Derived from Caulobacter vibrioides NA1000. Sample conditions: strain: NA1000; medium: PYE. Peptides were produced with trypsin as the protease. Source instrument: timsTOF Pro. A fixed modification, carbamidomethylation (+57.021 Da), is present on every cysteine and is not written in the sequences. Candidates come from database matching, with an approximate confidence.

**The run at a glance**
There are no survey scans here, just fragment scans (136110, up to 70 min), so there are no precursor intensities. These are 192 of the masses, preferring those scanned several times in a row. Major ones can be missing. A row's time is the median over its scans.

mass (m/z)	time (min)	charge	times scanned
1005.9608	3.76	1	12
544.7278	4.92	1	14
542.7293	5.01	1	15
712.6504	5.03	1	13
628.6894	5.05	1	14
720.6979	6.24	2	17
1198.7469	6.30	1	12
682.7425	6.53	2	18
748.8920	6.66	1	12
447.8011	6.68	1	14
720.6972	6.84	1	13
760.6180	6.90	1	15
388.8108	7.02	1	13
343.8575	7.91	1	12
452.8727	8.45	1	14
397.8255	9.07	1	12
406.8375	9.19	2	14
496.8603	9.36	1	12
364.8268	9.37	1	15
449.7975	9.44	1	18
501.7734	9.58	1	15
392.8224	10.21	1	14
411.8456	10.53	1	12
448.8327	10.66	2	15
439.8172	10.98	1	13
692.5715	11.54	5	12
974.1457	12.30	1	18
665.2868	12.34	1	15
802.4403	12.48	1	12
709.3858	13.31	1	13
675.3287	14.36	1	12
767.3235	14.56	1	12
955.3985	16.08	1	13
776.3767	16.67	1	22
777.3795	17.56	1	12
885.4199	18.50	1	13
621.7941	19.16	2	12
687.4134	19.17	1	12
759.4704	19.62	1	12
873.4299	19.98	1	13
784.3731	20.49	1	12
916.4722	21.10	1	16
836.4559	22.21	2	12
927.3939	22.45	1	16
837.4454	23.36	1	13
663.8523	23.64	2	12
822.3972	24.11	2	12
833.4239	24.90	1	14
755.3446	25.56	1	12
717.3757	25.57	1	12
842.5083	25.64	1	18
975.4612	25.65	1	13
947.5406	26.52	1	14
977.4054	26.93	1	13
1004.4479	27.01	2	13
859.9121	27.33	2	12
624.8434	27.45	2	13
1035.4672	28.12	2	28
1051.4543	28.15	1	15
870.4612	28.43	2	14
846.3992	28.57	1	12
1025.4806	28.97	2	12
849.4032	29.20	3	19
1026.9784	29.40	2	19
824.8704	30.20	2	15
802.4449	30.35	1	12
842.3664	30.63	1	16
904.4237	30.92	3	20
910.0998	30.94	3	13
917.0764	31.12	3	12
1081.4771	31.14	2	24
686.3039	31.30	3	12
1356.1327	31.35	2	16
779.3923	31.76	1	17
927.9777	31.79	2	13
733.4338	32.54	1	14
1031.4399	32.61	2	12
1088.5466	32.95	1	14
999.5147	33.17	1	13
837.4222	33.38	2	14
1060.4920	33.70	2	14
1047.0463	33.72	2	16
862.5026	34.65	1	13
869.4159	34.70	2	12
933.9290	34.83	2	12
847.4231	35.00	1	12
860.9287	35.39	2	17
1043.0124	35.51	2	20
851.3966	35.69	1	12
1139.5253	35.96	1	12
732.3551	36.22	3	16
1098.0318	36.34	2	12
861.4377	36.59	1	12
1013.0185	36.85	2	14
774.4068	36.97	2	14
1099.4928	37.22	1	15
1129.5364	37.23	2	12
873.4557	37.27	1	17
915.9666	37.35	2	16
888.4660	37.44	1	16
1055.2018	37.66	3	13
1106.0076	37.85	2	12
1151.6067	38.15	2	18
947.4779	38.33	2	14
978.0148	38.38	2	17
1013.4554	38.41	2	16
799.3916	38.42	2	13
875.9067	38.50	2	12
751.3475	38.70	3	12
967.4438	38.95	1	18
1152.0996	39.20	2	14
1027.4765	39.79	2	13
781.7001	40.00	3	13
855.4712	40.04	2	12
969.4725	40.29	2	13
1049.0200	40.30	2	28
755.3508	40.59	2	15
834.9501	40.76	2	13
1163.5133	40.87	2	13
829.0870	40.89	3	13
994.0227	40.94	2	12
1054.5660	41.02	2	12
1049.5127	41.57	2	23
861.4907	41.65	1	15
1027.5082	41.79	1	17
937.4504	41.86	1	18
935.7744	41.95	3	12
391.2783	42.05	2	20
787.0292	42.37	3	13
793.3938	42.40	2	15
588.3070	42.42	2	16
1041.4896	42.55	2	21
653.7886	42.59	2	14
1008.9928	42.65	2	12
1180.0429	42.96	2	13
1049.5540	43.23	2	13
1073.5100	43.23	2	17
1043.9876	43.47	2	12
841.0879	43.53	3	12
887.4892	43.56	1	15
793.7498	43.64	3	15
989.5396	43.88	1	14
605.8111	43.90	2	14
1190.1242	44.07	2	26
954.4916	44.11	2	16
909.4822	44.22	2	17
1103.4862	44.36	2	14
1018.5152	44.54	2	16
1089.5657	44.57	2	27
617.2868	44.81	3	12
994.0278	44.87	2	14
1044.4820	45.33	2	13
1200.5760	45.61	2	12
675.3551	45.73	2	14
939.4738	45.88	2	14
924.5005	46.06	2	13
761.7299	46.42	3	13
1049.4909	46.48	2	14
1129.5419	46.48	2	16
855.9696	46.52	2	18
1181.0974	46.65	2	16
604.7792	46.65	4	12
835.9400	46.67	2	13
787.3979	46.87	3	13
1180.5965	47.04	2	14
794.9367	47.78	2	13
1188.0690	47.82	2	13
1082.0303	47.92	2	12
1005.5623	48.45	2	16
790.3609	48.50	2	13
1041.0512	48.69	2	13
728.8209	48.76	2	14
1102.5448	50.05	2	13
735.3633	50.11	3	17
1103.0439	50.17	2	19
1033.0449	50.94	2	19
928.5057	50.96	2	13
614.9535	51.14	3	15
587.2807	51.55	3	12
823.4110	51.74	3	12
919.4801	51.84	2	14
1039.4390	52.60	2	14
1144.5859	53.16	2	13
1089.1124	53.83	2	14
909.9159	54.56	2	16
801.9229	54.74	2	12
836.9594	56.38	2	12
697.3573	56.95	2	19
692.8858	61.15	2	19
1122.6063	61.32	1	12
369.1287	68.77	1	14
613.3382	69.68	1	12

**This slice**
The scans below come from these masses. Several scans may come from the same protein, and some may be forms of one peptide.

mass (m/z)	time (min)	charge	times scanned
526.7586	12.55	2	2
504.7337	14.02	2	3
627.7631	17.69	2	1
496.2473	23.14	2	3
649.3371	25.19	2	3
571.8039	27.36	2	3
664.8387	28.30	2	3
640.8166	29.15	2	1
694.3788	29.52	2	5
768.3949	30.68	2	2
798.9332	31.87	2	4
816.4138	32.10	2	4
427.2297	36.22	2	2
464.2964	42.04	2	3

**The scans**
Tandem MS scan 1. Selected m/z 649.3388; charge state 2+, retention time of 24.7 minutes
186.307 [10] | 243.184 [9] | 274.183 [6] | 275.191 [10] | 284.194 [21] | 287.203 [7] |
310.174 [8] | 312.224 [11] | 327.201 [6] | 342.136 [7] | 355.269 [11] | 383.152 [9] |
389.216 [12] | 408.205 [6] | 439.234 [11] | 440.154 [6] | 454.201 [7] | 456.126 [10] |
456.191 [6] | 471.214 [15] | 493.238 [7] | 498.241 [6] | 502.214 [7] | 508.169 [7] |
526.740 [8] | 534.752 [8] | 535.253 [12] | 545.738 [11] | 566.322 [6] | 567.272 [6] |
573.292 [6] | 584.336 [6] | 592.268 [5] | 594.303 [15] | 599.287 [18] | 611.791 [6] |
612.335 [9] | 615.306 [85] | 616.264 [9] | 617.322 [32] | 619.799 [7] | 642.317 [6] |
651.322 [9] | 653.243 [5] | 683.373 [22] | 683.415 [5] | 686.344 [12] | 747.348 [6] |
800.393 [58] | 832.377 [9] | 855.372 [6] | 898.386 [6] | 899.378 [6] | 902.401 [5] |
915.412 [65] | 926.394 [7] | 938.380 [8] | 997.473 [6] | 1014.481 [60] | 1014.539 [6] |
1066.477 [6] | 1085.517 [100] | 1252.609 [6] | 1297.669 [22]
Interpretation: LVAVDNAPQ(deam)DVR
Certainty: 98%
Source protein: Probable chemoreceptor glutamine deamidase CheD (cheD, B8GZ98)
Explained peaks:
ion	m/z
y10	1085.517
y5	615.306
y8	915.412
y9	1014.481
y7	800.393
precursor	1297.669
b7	683.373
b3	284.194
y6	686.344
y3	389.216
b6	612.335
y10-NH3++	534.752
y9-NH3	997.473
y2	274.183
a6	584.336
y8-NH3	898.386

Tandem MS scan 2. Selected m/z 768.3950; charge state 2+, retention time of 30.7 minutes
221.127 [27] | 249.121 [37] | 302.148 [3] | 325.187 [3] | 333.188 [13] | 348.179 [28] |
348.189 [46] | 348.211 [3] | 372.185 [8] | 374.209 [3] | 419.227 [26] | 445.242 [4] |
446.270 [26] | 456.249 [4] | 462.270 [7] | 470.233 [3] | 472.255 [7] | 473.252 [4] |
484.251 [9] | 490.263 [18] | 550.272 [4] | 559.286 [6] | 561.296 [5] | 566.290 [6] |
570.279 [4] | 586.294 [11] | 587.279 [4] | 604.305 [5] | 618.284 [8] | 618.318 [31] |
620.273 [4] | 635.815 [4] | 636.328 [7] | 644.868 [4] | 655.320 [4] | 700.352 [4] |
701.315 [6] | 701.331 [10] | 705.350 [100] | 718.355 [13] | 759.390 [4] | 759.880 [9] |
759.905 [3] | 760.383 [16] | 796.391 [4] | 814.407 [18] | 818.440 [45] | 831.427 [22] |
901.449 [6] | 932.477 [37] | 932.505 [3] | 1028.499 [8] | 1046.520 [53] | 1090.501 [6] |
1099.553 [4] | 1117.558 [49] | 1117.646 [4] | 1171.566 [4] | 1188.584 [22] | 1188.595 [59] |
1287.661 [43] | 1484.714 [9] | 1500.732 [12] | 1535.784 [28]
Interpretation: TFVAANNLSGDIGTR
Certainty: 99%
Source protein: UDP-N-acetylglucosamine 4,6-dehydratase (CCNA_00233, A0A0H3C4S3)
Explained peaks:
ion	m/z
y7	705.350
y12	1188.595
y10	1046.520
y11	1117.558
b3	348.189
y8	818.440
y13	1287.661
b2	249.121
y9	932.477
y6	618.318
precursor	1535.784
a2	221.127
y4	446.270
b4	419.227
b8	831.427
b5	490.263
b8-NH3	814.407
precursor-NH3++ isotope	760.383
b7	718.355
y3	333.188
b6-H2O	586.294
b7-NH3	701.331
precursor-NH3++	759.880
y10-H2O	1028.499
internal-NLSG	372.185
a5	462.270
b5-H2O	472.255
b9-NH3	901.449
y11++	559.286
b11	1090.501
b6	604.305
y5	561.296
b6-NH3	587.279
y13-NH3++	635.815
precursor-H2O++	759.390
y11-H2O	1099.553
y11-H2O++	550.272
y12-NH3	1171.566

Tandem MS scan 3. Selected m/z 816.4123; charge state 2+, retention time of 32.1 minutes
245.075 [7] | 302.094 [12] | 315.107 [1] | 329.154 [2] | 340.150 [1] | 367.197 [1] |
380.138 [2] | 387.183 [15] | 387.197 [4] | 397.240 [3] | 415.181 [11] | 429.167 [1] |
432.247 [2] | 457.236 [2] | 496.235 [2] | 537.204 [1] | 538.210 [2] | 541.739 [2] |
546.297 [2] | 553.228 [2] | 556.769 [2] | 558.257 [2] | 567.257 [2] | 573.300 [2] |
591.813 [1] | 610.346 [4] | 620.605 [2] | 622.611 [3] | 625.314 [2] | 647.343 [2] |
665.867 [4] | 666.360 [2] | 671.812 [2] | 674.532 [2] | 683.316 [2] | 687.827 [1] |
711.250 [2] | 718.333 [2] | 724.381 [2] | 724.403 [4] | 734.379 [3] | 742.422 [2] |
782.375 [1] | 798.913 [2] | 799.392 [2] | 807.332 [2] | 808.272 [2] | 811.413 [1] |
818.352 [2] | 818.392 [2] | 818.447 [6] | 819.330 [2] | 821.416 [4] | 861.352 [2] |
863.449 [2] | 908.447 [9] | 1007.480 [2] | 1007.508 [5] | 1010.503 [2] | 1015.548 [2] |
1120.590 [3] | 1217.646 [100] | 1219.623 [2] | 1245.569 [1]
Interpretation: DEGIPIVSSSTGGVSAR
Certainty: 99%
Source protein: Probable chemoreceptor glutamine deamidase CheD (cheD, B8GZ98)
Explained peaks:
ion	m/z
y13	1217.646
a4	387.183
b3	302.094
b4	415.181
y10	908.447
b2	245.075
y11	1007.508
y9	821.416
y14++	665.867
y12	1120.590
y8	734.379
internal-PIVS	397.240
y6	546.297
b7	724.381
y4	432.247
y7	647.343
b6	625.314
b8	811.413

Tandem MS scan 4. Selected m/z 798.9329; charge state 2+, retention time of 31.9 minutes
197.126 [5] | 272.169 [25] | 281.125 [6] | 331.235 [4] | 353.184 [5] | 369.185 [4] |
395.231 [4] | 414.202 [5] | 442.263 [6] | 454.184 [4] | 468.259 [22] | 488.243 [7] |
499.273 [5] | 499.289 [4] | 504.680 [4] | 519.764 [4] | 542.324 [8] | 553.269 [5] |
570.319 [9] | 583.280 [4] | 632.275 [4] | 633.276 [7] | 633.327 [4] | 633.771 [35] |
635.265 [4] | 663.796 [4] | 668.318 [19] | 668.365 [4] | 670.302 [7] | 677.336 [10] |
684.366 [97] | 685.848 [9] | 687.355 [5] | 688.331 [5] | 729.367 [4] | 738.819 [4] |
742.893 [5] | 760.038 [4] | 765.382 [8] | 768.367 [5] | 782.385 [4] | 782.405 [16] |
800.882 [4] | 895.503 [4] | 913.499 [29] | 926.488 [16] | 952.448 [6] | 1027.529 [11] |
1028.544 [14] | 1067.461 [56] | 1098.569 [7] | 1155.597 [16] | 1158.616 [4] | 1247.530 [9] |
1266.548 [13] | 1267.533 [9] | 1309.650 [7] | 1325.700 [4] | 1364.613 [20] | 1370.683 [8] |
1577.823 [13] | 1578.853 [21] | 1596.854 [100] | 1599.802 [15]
Interpretation: LLSQGATELPVTDPR
Certainty: 99%
Source protein: UDP-N-acetylglucosamine 4,6-dehydratase (CCNA_00233, A0A0H3C4S3)
Explained peaks:
ion	m/z
precursor	1596.854
y6	684.366
b9	913.499
y2	272.169
y8	926.488
y11	1155.597
b8-H2O	782.405
y9	1027.529
y13-NH3++	677.336
b6	570.319
y13++	685.848
y13	1370.683
a6	542.324
y4	488.243
y10	1098.569
b4	442.263
b5	499.289
b13	1325.700
y3-H2O	369.185
y12-H2O++	633.327

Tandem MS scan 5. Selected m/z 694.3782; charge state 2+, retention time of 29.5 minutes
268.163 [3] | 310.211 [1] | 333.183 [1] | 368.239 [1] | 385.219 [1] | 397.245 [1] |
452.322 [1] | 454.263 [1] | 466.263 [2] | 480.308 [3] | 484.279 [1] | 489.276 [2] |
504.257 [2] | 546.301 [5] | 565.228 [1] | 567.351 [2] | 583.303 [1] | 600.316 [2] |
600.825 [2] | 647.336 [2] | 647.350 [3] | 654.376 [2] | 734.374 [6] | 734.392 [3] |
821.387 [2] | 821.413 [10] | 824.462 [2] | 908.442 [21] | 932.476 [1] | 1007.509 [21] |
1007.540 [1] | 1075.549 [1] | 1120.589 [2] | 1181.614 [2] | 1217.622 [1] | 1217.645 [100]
Against scan 3, the neutral mass is about 244.07 Da lighter. Shared peaks include scan 3's y6, y7, y8, y9, y10, y11, y12 and y13. Moved by the same mass: that scan's b8 to 567.351 (b6 here).
Interpretation: GIPIVSSSTGGVSAR
Certainty: 99%
Source protein: Probable chemoreceptor glutamine deamidase CheD (cheD, B8GZ98)
Explained peaks:
ion	m/z
y13	1217.645
y10	908.442
y11	1007.509
y9	821.413
y8	734.374
y6	546.301
b3	268.163
y7	647.350
b6	567.351
y12	1120.589
y13-NH3++	600.825
y5	489.276
b9-H2O	824.462
y11++	504.257
y13-H2O++	600.316
b7	654.376
y3	333.183
internal-PIV	310.211
internal-PIVS	397.245
internal-PIVSS	484.279

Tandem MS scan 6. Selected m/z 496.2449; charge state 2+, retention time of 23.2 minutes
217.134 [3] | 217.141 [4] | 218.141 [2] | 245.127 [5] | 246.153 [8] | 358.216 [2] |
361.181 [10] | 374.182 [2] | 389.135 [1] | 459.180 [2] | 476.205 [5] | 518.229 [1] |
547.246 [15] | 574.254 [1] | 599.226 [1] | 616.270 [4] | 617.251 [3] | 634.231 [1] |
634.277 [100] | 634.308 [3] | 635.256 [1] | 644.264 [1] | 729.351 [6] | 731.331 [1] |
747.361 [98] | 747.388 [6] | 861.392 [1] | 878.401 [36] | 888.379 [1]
Interpretation: IMISADDAR
Certainty: 99%
Source protein: UDP-N-acetylglucosamine 4,6-dehydratase (CCNA_00233, A0A0H3C4S3)
Explained peaks:
ion	m/z
y6	634.277
y7	747.361
y8	878.401
y5	547.246
y3	361.181
y2	246.153
y7-H2O	729.351
b2	245.127
y4	476.205
y6-H2O	616.270
a2	217.134
y6-NH3	617.251
b3	358.216
y7++	374.182
y4-NH3	459.180
y8-NH3	861.392

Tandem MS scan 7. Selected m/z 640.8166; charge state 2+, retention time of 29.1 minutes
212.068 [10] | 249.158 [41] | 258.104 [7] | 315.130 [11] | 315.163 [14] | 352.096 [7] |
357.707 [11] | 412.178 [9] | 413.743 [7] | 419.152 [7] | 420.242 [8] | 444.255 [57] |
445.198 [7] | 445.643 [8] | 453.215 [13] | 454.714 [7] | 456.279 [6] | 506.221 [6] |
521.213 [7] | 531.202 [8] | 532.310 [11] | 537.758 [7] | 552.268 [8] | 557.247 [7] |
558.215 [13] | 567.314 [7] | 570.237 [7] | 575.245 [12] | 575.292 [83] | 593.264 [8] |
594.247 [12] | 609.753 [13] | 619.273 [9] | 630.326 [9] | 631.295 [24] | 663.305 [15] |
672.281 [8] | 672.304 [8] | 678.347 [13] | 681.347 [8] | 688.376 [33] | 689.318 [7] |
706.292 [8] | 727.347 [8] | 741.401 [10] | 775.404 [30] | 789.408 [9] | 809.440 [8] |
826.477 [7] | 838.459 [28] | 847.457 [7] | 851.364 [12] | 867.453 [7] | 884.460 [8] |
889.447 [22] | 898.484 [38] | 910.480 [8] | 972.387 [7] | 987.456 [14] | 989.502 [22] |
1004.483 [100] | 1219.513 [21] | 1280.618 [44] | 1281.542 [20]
Interpretation: YIDNSLMPATR
Certainty: 99%
Source protein: ATP12 family chaperone protein (CCNA_02056, A0A0H3C829)
Explained peaks:
ion	m/z
y9	1004.483
y5	575.292
y4	444.255
precursor	1280.618
a2	249.158
y6	688.376
y7	775.404
y8	889.447
b9-H2O	987.456
internal-NSL	315.163
b5-H2O	575.245
b5	593.264
b6-NH3	689.318
b4	506.221

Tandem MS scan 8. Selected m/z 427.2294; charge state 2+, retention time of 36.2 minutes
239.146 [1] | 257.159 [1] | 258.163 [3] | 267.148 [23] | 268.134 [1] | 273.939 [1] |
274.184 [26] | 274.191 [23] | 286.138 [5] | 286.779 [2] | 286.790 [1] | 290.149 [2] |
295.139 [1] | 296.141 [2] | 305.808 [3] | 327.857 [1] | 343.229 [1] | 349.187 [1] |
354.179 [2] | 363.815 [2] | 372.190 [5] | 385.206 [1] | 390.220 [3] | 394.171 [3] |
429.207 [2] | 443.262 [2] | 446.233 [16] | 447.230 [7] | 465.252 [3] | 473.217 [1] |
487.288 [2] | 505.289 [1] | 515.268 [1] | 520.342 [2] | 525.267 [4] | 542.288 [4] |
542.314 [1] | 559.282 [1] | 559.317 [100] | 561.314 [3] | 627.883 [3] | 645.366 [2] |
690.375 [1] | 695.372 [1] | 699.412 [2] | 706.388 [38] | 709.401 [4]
Interpretation: FFLGDVR
Certainty: 99%
Source protein: UDP-N-acetylglucosamine 4,6-dehydratase (CCNA_00233, A0A0H3C4S3)
Explained peaks:
ion	m/z
y5	559.317
y6	706.388
a2	267.148
y2	274.191
y4	446.233
internal-LGD	286.138
y3-NH3	372.190
y5-NH3	542.288
b3-H2O	390.220
b4	465.252
y4-NH3	429.207
b2	295.139
y2-NH3	257.159
internal-LGDV	385.206

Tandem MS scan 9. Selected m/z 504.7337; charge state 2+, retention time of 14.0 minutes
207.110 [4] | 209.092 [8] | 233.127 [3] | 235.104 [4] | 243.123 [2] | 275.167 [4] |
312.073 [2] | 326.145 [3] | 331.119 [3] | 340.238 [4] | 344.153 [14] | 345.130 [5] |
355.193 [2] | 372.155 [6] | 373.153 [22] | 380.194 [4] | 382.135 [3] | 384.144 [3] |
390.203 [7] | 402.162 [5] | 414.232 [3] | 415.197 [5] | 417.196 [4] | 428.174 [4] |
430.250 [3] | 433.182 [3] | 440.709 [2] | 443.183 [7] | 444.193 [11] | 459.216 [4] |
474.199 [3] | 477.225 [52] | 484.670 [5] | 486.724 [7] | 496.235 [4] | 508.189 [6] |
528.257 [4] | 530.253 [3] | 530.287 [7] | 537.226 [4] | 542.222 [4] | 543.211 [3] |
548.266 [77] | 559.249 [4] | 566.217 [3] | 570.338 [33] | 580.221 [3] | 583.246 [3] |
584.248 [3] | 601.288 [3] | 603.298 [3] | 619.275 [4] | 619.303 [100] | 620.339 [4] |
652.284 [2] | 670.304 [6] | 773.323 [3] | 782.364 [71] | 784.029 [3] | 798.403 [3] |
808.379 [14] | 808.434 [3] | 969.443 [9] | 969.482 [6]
Interpretation: EPYAASDGAK
Certainty: 99%
Source protein: UDP-N-acetylglucosamine 4,6-dehydratase (CCNA_00233, A0A0H3C4S3)
Explained peaks:
ion	m/z
y7	619.303
y6	548.266
y8	782.364
y5	477.225
b2-H2O	209.092
y4	390.203
b3-H2O	372.155
b6	619.275
y5-H2O	459.216
y3	275.167
y6-H2O	530.253
b8-H2O	773.323
y7-H2O	601.288

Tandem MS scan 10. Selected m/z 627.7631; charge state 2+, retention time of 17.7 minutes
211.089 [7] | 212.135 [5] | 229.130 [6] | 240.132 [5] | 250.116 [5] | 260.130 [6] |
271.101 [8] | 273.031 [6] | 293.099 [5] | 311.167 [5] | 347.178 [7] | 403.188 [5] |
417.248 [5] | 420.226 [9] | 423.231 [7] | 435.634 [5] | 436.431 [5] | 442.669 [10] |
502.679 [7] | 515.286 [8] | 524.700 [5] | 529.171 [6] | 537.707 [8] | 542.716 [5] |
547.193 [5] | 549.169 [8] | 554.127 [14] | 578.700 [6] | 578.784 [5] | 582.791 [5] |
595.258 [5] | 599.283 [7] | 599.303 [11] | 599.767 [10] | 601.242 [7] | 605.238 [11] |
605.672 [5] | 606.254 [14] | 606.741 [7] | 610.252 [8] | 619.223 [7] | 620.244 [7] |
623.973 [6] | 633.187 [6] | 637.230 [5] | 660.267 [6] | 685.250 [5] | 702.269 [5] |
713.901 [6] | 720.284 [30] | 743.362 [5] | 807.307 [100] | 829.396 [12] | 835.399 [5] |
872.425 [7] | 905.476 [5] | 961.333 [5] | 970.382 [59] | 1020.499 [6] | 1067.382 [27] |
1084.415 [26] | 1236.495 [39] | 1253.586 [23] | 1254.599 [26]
Interpretation: GLNYSDGDEER
Certainty: 80%
Source protein: Glucosyltransferase (CCNA_00501, A0A0H3C602), if the peptide is right
Explained peaks:
ion	m/z
y8	970.382
y6	720.284
y9	1084.415
y9++	542.716
y6-H2O	702.269

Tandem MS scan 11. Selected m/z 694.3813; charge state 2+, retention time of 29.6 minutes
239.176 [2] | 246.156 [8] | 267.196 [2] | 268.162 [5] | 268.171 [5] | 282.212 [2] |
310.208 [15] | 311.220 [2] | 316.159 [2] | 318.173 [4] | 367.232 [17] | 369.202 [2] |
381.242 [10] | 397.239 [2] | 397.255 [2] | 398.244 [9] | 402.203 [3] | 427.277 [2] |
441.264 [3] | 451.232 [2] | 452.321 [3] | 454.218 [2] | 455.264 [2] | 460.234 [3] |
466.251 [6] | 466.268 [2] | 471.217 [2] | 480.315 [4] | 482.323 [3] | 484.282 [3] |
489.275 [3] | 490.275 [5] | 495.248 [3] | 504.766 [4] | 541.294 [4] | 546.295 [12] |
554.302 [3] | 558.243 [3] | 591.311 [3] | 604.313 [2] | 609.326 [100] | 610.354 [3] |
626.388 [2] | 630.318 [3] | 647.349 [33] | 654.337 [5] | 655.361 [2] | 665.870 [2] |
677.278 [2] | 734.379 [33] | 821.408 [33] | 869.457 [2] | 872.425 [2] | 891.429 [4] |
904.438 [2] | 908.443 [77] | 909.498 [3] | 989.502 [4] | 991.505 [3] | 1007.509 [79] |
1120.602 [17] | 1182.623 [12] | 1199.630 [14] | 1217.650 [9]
The same precursor as scan 5 and at about the same time. The peaks in common include that scan's y6, y7, y8, y9, y10, y11, y12 and y13.
Interpretation: GIPIVSSSTGGVSAR
Certainty: 99%
Source protein: Probable chemoreceptor glutamine deamidase CheD (cheD, B8GZ98)
Explained peaks:
ion	m/z
y13++	609.326
y11	1007.509
y10	908.443
y8	734.379
y9	821.408
y7	647.349
y12	1120.602
y13-H2O	1199.630
y6	546.295
b4	381.242
y13	1217.650
y2	246.156
b3	268.162
y11-H2O	989.502
b5	480.315
y10-NH3	891.429
y5	489.275
a5	452.321
y7-NH3	630.318
y11-H2O++	495.248
y9-H2O++	402.203
y14++	665.870
y3-NH3	316.159

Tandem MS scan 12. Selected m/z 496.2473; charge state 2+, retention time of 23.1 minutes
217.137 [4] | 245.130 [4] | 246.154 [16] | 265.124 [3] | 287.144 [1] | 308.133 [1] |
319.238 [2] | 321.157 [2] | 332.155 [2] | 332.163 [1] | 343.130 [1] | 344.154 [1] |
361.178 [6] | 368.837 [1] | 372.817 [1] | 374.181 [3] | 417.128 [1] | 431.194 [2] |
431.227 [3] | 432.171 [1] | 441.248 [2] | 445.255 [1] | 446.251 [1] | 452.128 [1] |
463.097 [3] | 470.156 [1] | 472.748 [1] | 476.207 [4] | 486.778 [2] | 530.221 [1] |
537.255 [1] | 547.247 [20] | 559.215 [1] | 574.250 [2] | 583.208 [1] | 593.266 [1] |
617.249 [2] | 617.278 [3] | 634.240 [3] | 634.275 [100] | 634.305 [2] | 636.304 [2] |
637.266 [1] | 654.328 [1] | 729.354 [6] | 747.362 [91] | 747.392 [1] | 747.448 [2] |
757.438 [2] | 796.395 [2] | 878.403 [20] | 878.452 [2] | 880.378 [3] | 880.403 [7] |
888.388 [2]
The same precursor as scan 6 and at about the same time. Recurring here: that scan's y2, y3, y4, y5, y6, y7, y7++ and y8.
Interpretation: IMISADDAR
Certainty: 99%
Source protein: UDP-N-acetylglucosamine 4,6-dehydratase (CCNA_00233, A0A0H3C4S3)
Explained peaks:
ion	m/z
y6	634.275
y7	747.362
y8	878.403
y5	547.247
y2	246.154
y3	361.178
y7-H2O	729.354
b2	245.130
a2	217.137
y4	476.207
y5-H2O++	265.124
y7++	374.181
y6-NH3	617.249
y8-NH3++	431.194
internal-MIS	332.163
y3-NH3	344.154
y5-NH3	530.221
b4	445.255

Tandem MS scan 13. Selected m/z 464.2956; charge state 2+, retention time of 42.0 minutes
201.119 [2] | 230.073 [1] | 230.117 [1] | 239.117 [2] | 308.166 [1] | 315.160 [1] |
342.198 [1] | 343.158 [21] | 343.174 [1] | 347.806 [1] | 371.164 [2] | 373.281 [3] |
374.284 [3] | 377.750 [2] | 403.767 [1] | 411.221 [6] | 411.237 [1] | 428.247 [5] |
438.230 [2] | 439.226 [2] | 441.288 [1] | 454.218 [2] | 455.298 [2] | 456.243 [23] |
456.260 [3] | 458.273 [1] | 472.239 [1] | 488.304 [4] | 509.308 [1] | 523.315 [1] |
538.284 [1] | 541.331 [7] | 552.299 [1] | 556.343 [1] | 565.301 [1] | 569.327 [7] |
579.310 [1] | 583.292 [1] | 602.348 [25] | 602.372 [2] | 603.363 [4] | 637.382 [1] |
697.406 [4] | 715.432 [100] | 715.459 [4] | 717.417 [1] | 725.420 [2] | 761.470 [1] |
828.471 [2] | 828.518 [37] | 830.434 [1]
Interpretation: VLINDLLK
Certainty: 99%
Source protein: Probable chemoreceptor glutamine deamidase CheD (cheD, B8GZ98)
Explained peaks:
ion	m/z
y6	715.432
y7	828.518
y5	602.348
internal-LIND	456.243
internal-IND	343.158
y4	488.304
y3	373.281
b5-NH3	538.284

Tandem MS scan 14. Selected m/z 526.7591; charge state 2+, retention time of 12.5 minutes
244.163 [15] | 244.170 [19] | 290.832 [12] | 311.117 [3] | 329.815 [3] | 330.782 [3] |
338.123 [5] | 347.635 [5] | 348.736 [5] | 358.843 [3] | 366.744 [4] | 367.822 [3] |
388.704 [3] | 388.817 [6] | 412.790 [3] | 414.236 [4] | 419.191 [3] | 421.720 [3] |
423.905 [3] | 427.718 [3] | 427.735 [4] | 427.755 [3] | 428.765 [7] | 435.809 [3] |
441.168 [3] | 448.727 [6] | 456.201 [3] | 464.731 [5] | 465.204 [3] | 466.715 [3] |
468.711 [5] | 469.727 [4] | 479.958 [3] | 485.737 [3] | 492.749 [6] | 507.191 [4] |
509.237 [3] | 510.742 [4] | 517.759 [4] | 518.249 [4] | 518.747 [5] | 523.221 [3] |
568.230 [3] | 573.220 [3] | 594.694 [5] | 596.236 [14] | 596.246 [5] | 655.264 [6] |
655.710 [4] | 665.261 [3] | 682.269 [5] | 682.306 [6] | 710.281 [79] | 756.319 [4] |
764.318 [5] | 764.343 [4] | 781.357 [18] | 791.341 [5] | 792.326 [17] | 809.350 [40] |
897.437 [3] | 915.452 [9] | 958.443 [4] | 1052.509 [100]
Interpretation: HGDTNANVPK
Certainty: 90%
Source protein: DNA topoisomerase 1 (topA, A0A0H3CA12)
Explained peaks:
ion	m/z
precursor	1052.509
b7	710.281
b8	809.350
a8	781.357
b8-NH3	792.326
y2	244.163
y9	915.452
b6	596.246
precursor-NH3++ isotope	518.747
b8-H2O	791.341
precursor-NH3++	518.249
precursor-H2O++	517.759
b5-H2O	507.191
y9-H2O	897.437

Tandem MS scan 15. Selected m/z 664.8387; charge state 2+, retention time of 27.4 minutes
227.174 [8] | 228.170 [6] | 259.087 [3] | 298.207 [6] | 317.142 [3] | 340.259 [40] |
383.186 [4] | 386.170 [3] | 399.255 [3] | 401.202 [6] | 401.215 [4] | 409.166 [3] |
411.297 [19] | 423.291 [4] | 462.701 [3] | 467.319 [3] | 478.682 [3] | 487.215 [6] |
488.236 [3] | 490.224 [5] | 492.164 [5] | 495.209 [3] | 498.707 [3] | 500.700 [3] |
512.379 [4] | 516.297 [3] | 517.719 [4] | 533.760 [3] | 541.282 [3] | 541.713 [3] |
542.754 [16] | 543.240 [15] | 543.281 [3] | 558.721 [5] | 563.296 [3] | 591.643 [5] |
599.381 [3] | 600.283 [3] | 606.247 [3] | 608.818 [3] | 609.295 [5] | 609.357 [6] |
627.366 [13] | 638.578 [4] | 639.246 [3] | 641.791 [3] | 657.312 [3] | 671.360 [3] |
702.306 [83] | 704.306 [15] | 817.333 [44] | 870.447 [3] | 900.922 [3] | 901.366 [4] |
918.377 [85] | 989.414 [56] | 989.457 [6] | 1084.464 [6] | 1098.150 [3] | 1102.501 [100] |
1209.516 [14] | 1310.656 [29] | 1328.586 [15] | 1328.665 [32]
Interpretation: LILATDPDREGE
Certainty: 99%
Source protein: DNA topoisomerase 1 (topA, A0A0H3CA12)
Explained peaks:
ion	m/z
y10	1102.501
y8	918.377
y6	702.306
y9	989.414
y7	817.333
b3	340.259
precursor	1328.665
b4	411.297
y10-H2O++	542.754
y10-NH3++	543.240
b6	627.366
b2	227.174
internal-LATD	401.202
b6-H2O	609.357
y4	490.224
y8-NH3	901.366
y9++	495.209
y7++	409.166

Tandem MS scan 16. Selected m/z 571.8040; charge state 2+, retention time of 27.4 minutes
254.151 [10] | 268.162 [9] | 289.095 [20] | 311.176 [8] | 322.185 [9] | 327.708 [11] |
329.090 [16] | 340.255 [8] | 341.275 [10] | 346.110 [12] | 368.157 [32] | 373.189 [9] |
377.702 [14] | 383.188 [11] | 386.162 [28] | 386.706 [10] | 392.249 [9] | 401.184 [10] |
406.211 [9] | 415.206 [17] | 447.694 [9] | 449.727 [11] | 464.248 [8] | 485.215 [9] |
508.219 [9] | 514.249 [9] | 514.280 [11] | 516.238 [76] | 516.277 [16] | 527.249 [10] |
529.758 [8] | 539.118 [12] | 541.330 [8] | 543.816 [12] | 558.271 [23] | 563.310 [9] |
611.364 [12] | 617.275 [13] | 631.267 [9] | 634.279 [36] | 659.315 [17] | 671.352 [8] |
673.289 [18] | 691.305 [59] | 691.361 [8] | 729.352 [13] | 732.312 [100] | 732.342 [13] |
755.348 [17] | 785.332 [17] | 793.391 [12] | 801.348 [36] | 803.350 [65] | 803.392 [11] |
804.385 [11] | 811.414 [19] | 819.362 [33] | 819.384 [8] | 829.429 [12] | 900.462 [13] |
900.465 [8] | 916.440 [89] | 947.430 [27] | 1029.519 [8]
Compared with scan 15, this peptide measures about 186.07 Da lighter. The peaks in common include scan 15's b3. Moved by the same mass: that scan's y6 to 516.238 (y4 here), y7 to 631.267 (y5 here), y8 to 732.312 (y6 here), y9 to 803.350 (y7 here), y10 to 916.440 (y8 here).
Interpretation: LILATDPDRE
Certainty: 99%
Source protein: DNA topoisomerase 1 (topA, A0A0H3CA12)
Explained peaks:
ion	m/z
y6	732.312
y8	916.440
y4	516.238
y7	803.350
y7-H2O	785.332
y5	631.267
y9	1029.519
b3	340.255

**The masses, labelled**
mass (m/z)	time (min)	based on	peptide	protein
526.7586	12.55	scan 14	HGDTNANVPK	topA
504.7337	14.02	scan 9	EPYAASDGAK	UDP-N-acetylglucosamine 4,6-dehydratase (A0A0H3C4S3)
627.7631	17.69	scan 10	GLNYSDGDEER (uncertain)	Glucosyltransferase (A0A0H3C602), if the peptide is right
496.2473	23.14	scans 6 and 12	IMISADDAR	UDP-N-acetylglucosamine 4,6-dehydratase (A0A0H3C4S3)
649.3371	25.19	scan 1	LVAVDNAPQ(deam)DVR	cheD
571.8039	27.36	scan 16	LILATDPDRE	topA
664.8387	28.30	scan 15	LILATDPDREGE	topA
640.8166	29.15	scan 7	YIDNSLMPATR	ATP12 family chaperone protein (A0A0H3C829)
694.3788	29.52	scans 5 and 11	GIPIVSSSTGGVSAR	cheD
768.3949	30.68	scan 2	TFVAANNLSGDIGTR	UDP-N-acetylglucosamine 4,6-dehydratase (A0A0H3C4S3)
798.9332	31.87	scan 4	LLSQGATELPVTDPR	UDP-N-acetylglucosamine 4,6-dehydratase (A0A0H3C4S3)
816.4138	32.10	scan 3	DEGIPIVSSSTGGVSAR	cheD
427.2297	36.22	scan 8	FFLGDVR	UDP-N-acetylglucosamine 4,6-dehydratase (A0A0H3C4S3)
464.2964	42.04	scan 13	VLINDLLK	cheD

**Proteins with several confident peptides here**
- Scans 1, 3, 5, 11 and 13: 4 peptides of Probable chemoreceptor glutamine deamidase CheD (cheD, B8GZ98). These scans cover residues 81-88, 127-143 and 158-169 of its 187 residues.
- Scans 2, 4, 6, 8, 9 and 12: 5 peptides of UDP-N-acetylglucosamine 4,6-dehydratase (CCNA_00233, A0A0H3C4S3). These scans cover residues 73-79, 161-175, 198-212, 276-284 and 305-314 of its 345 residues.
- Scans 14, 15 and 16: 3 peptides of DNA topoisomerase 1 (topA, A0A0H3CA12). These scans cover residues 75-86 and 802-811 of its 899 residues.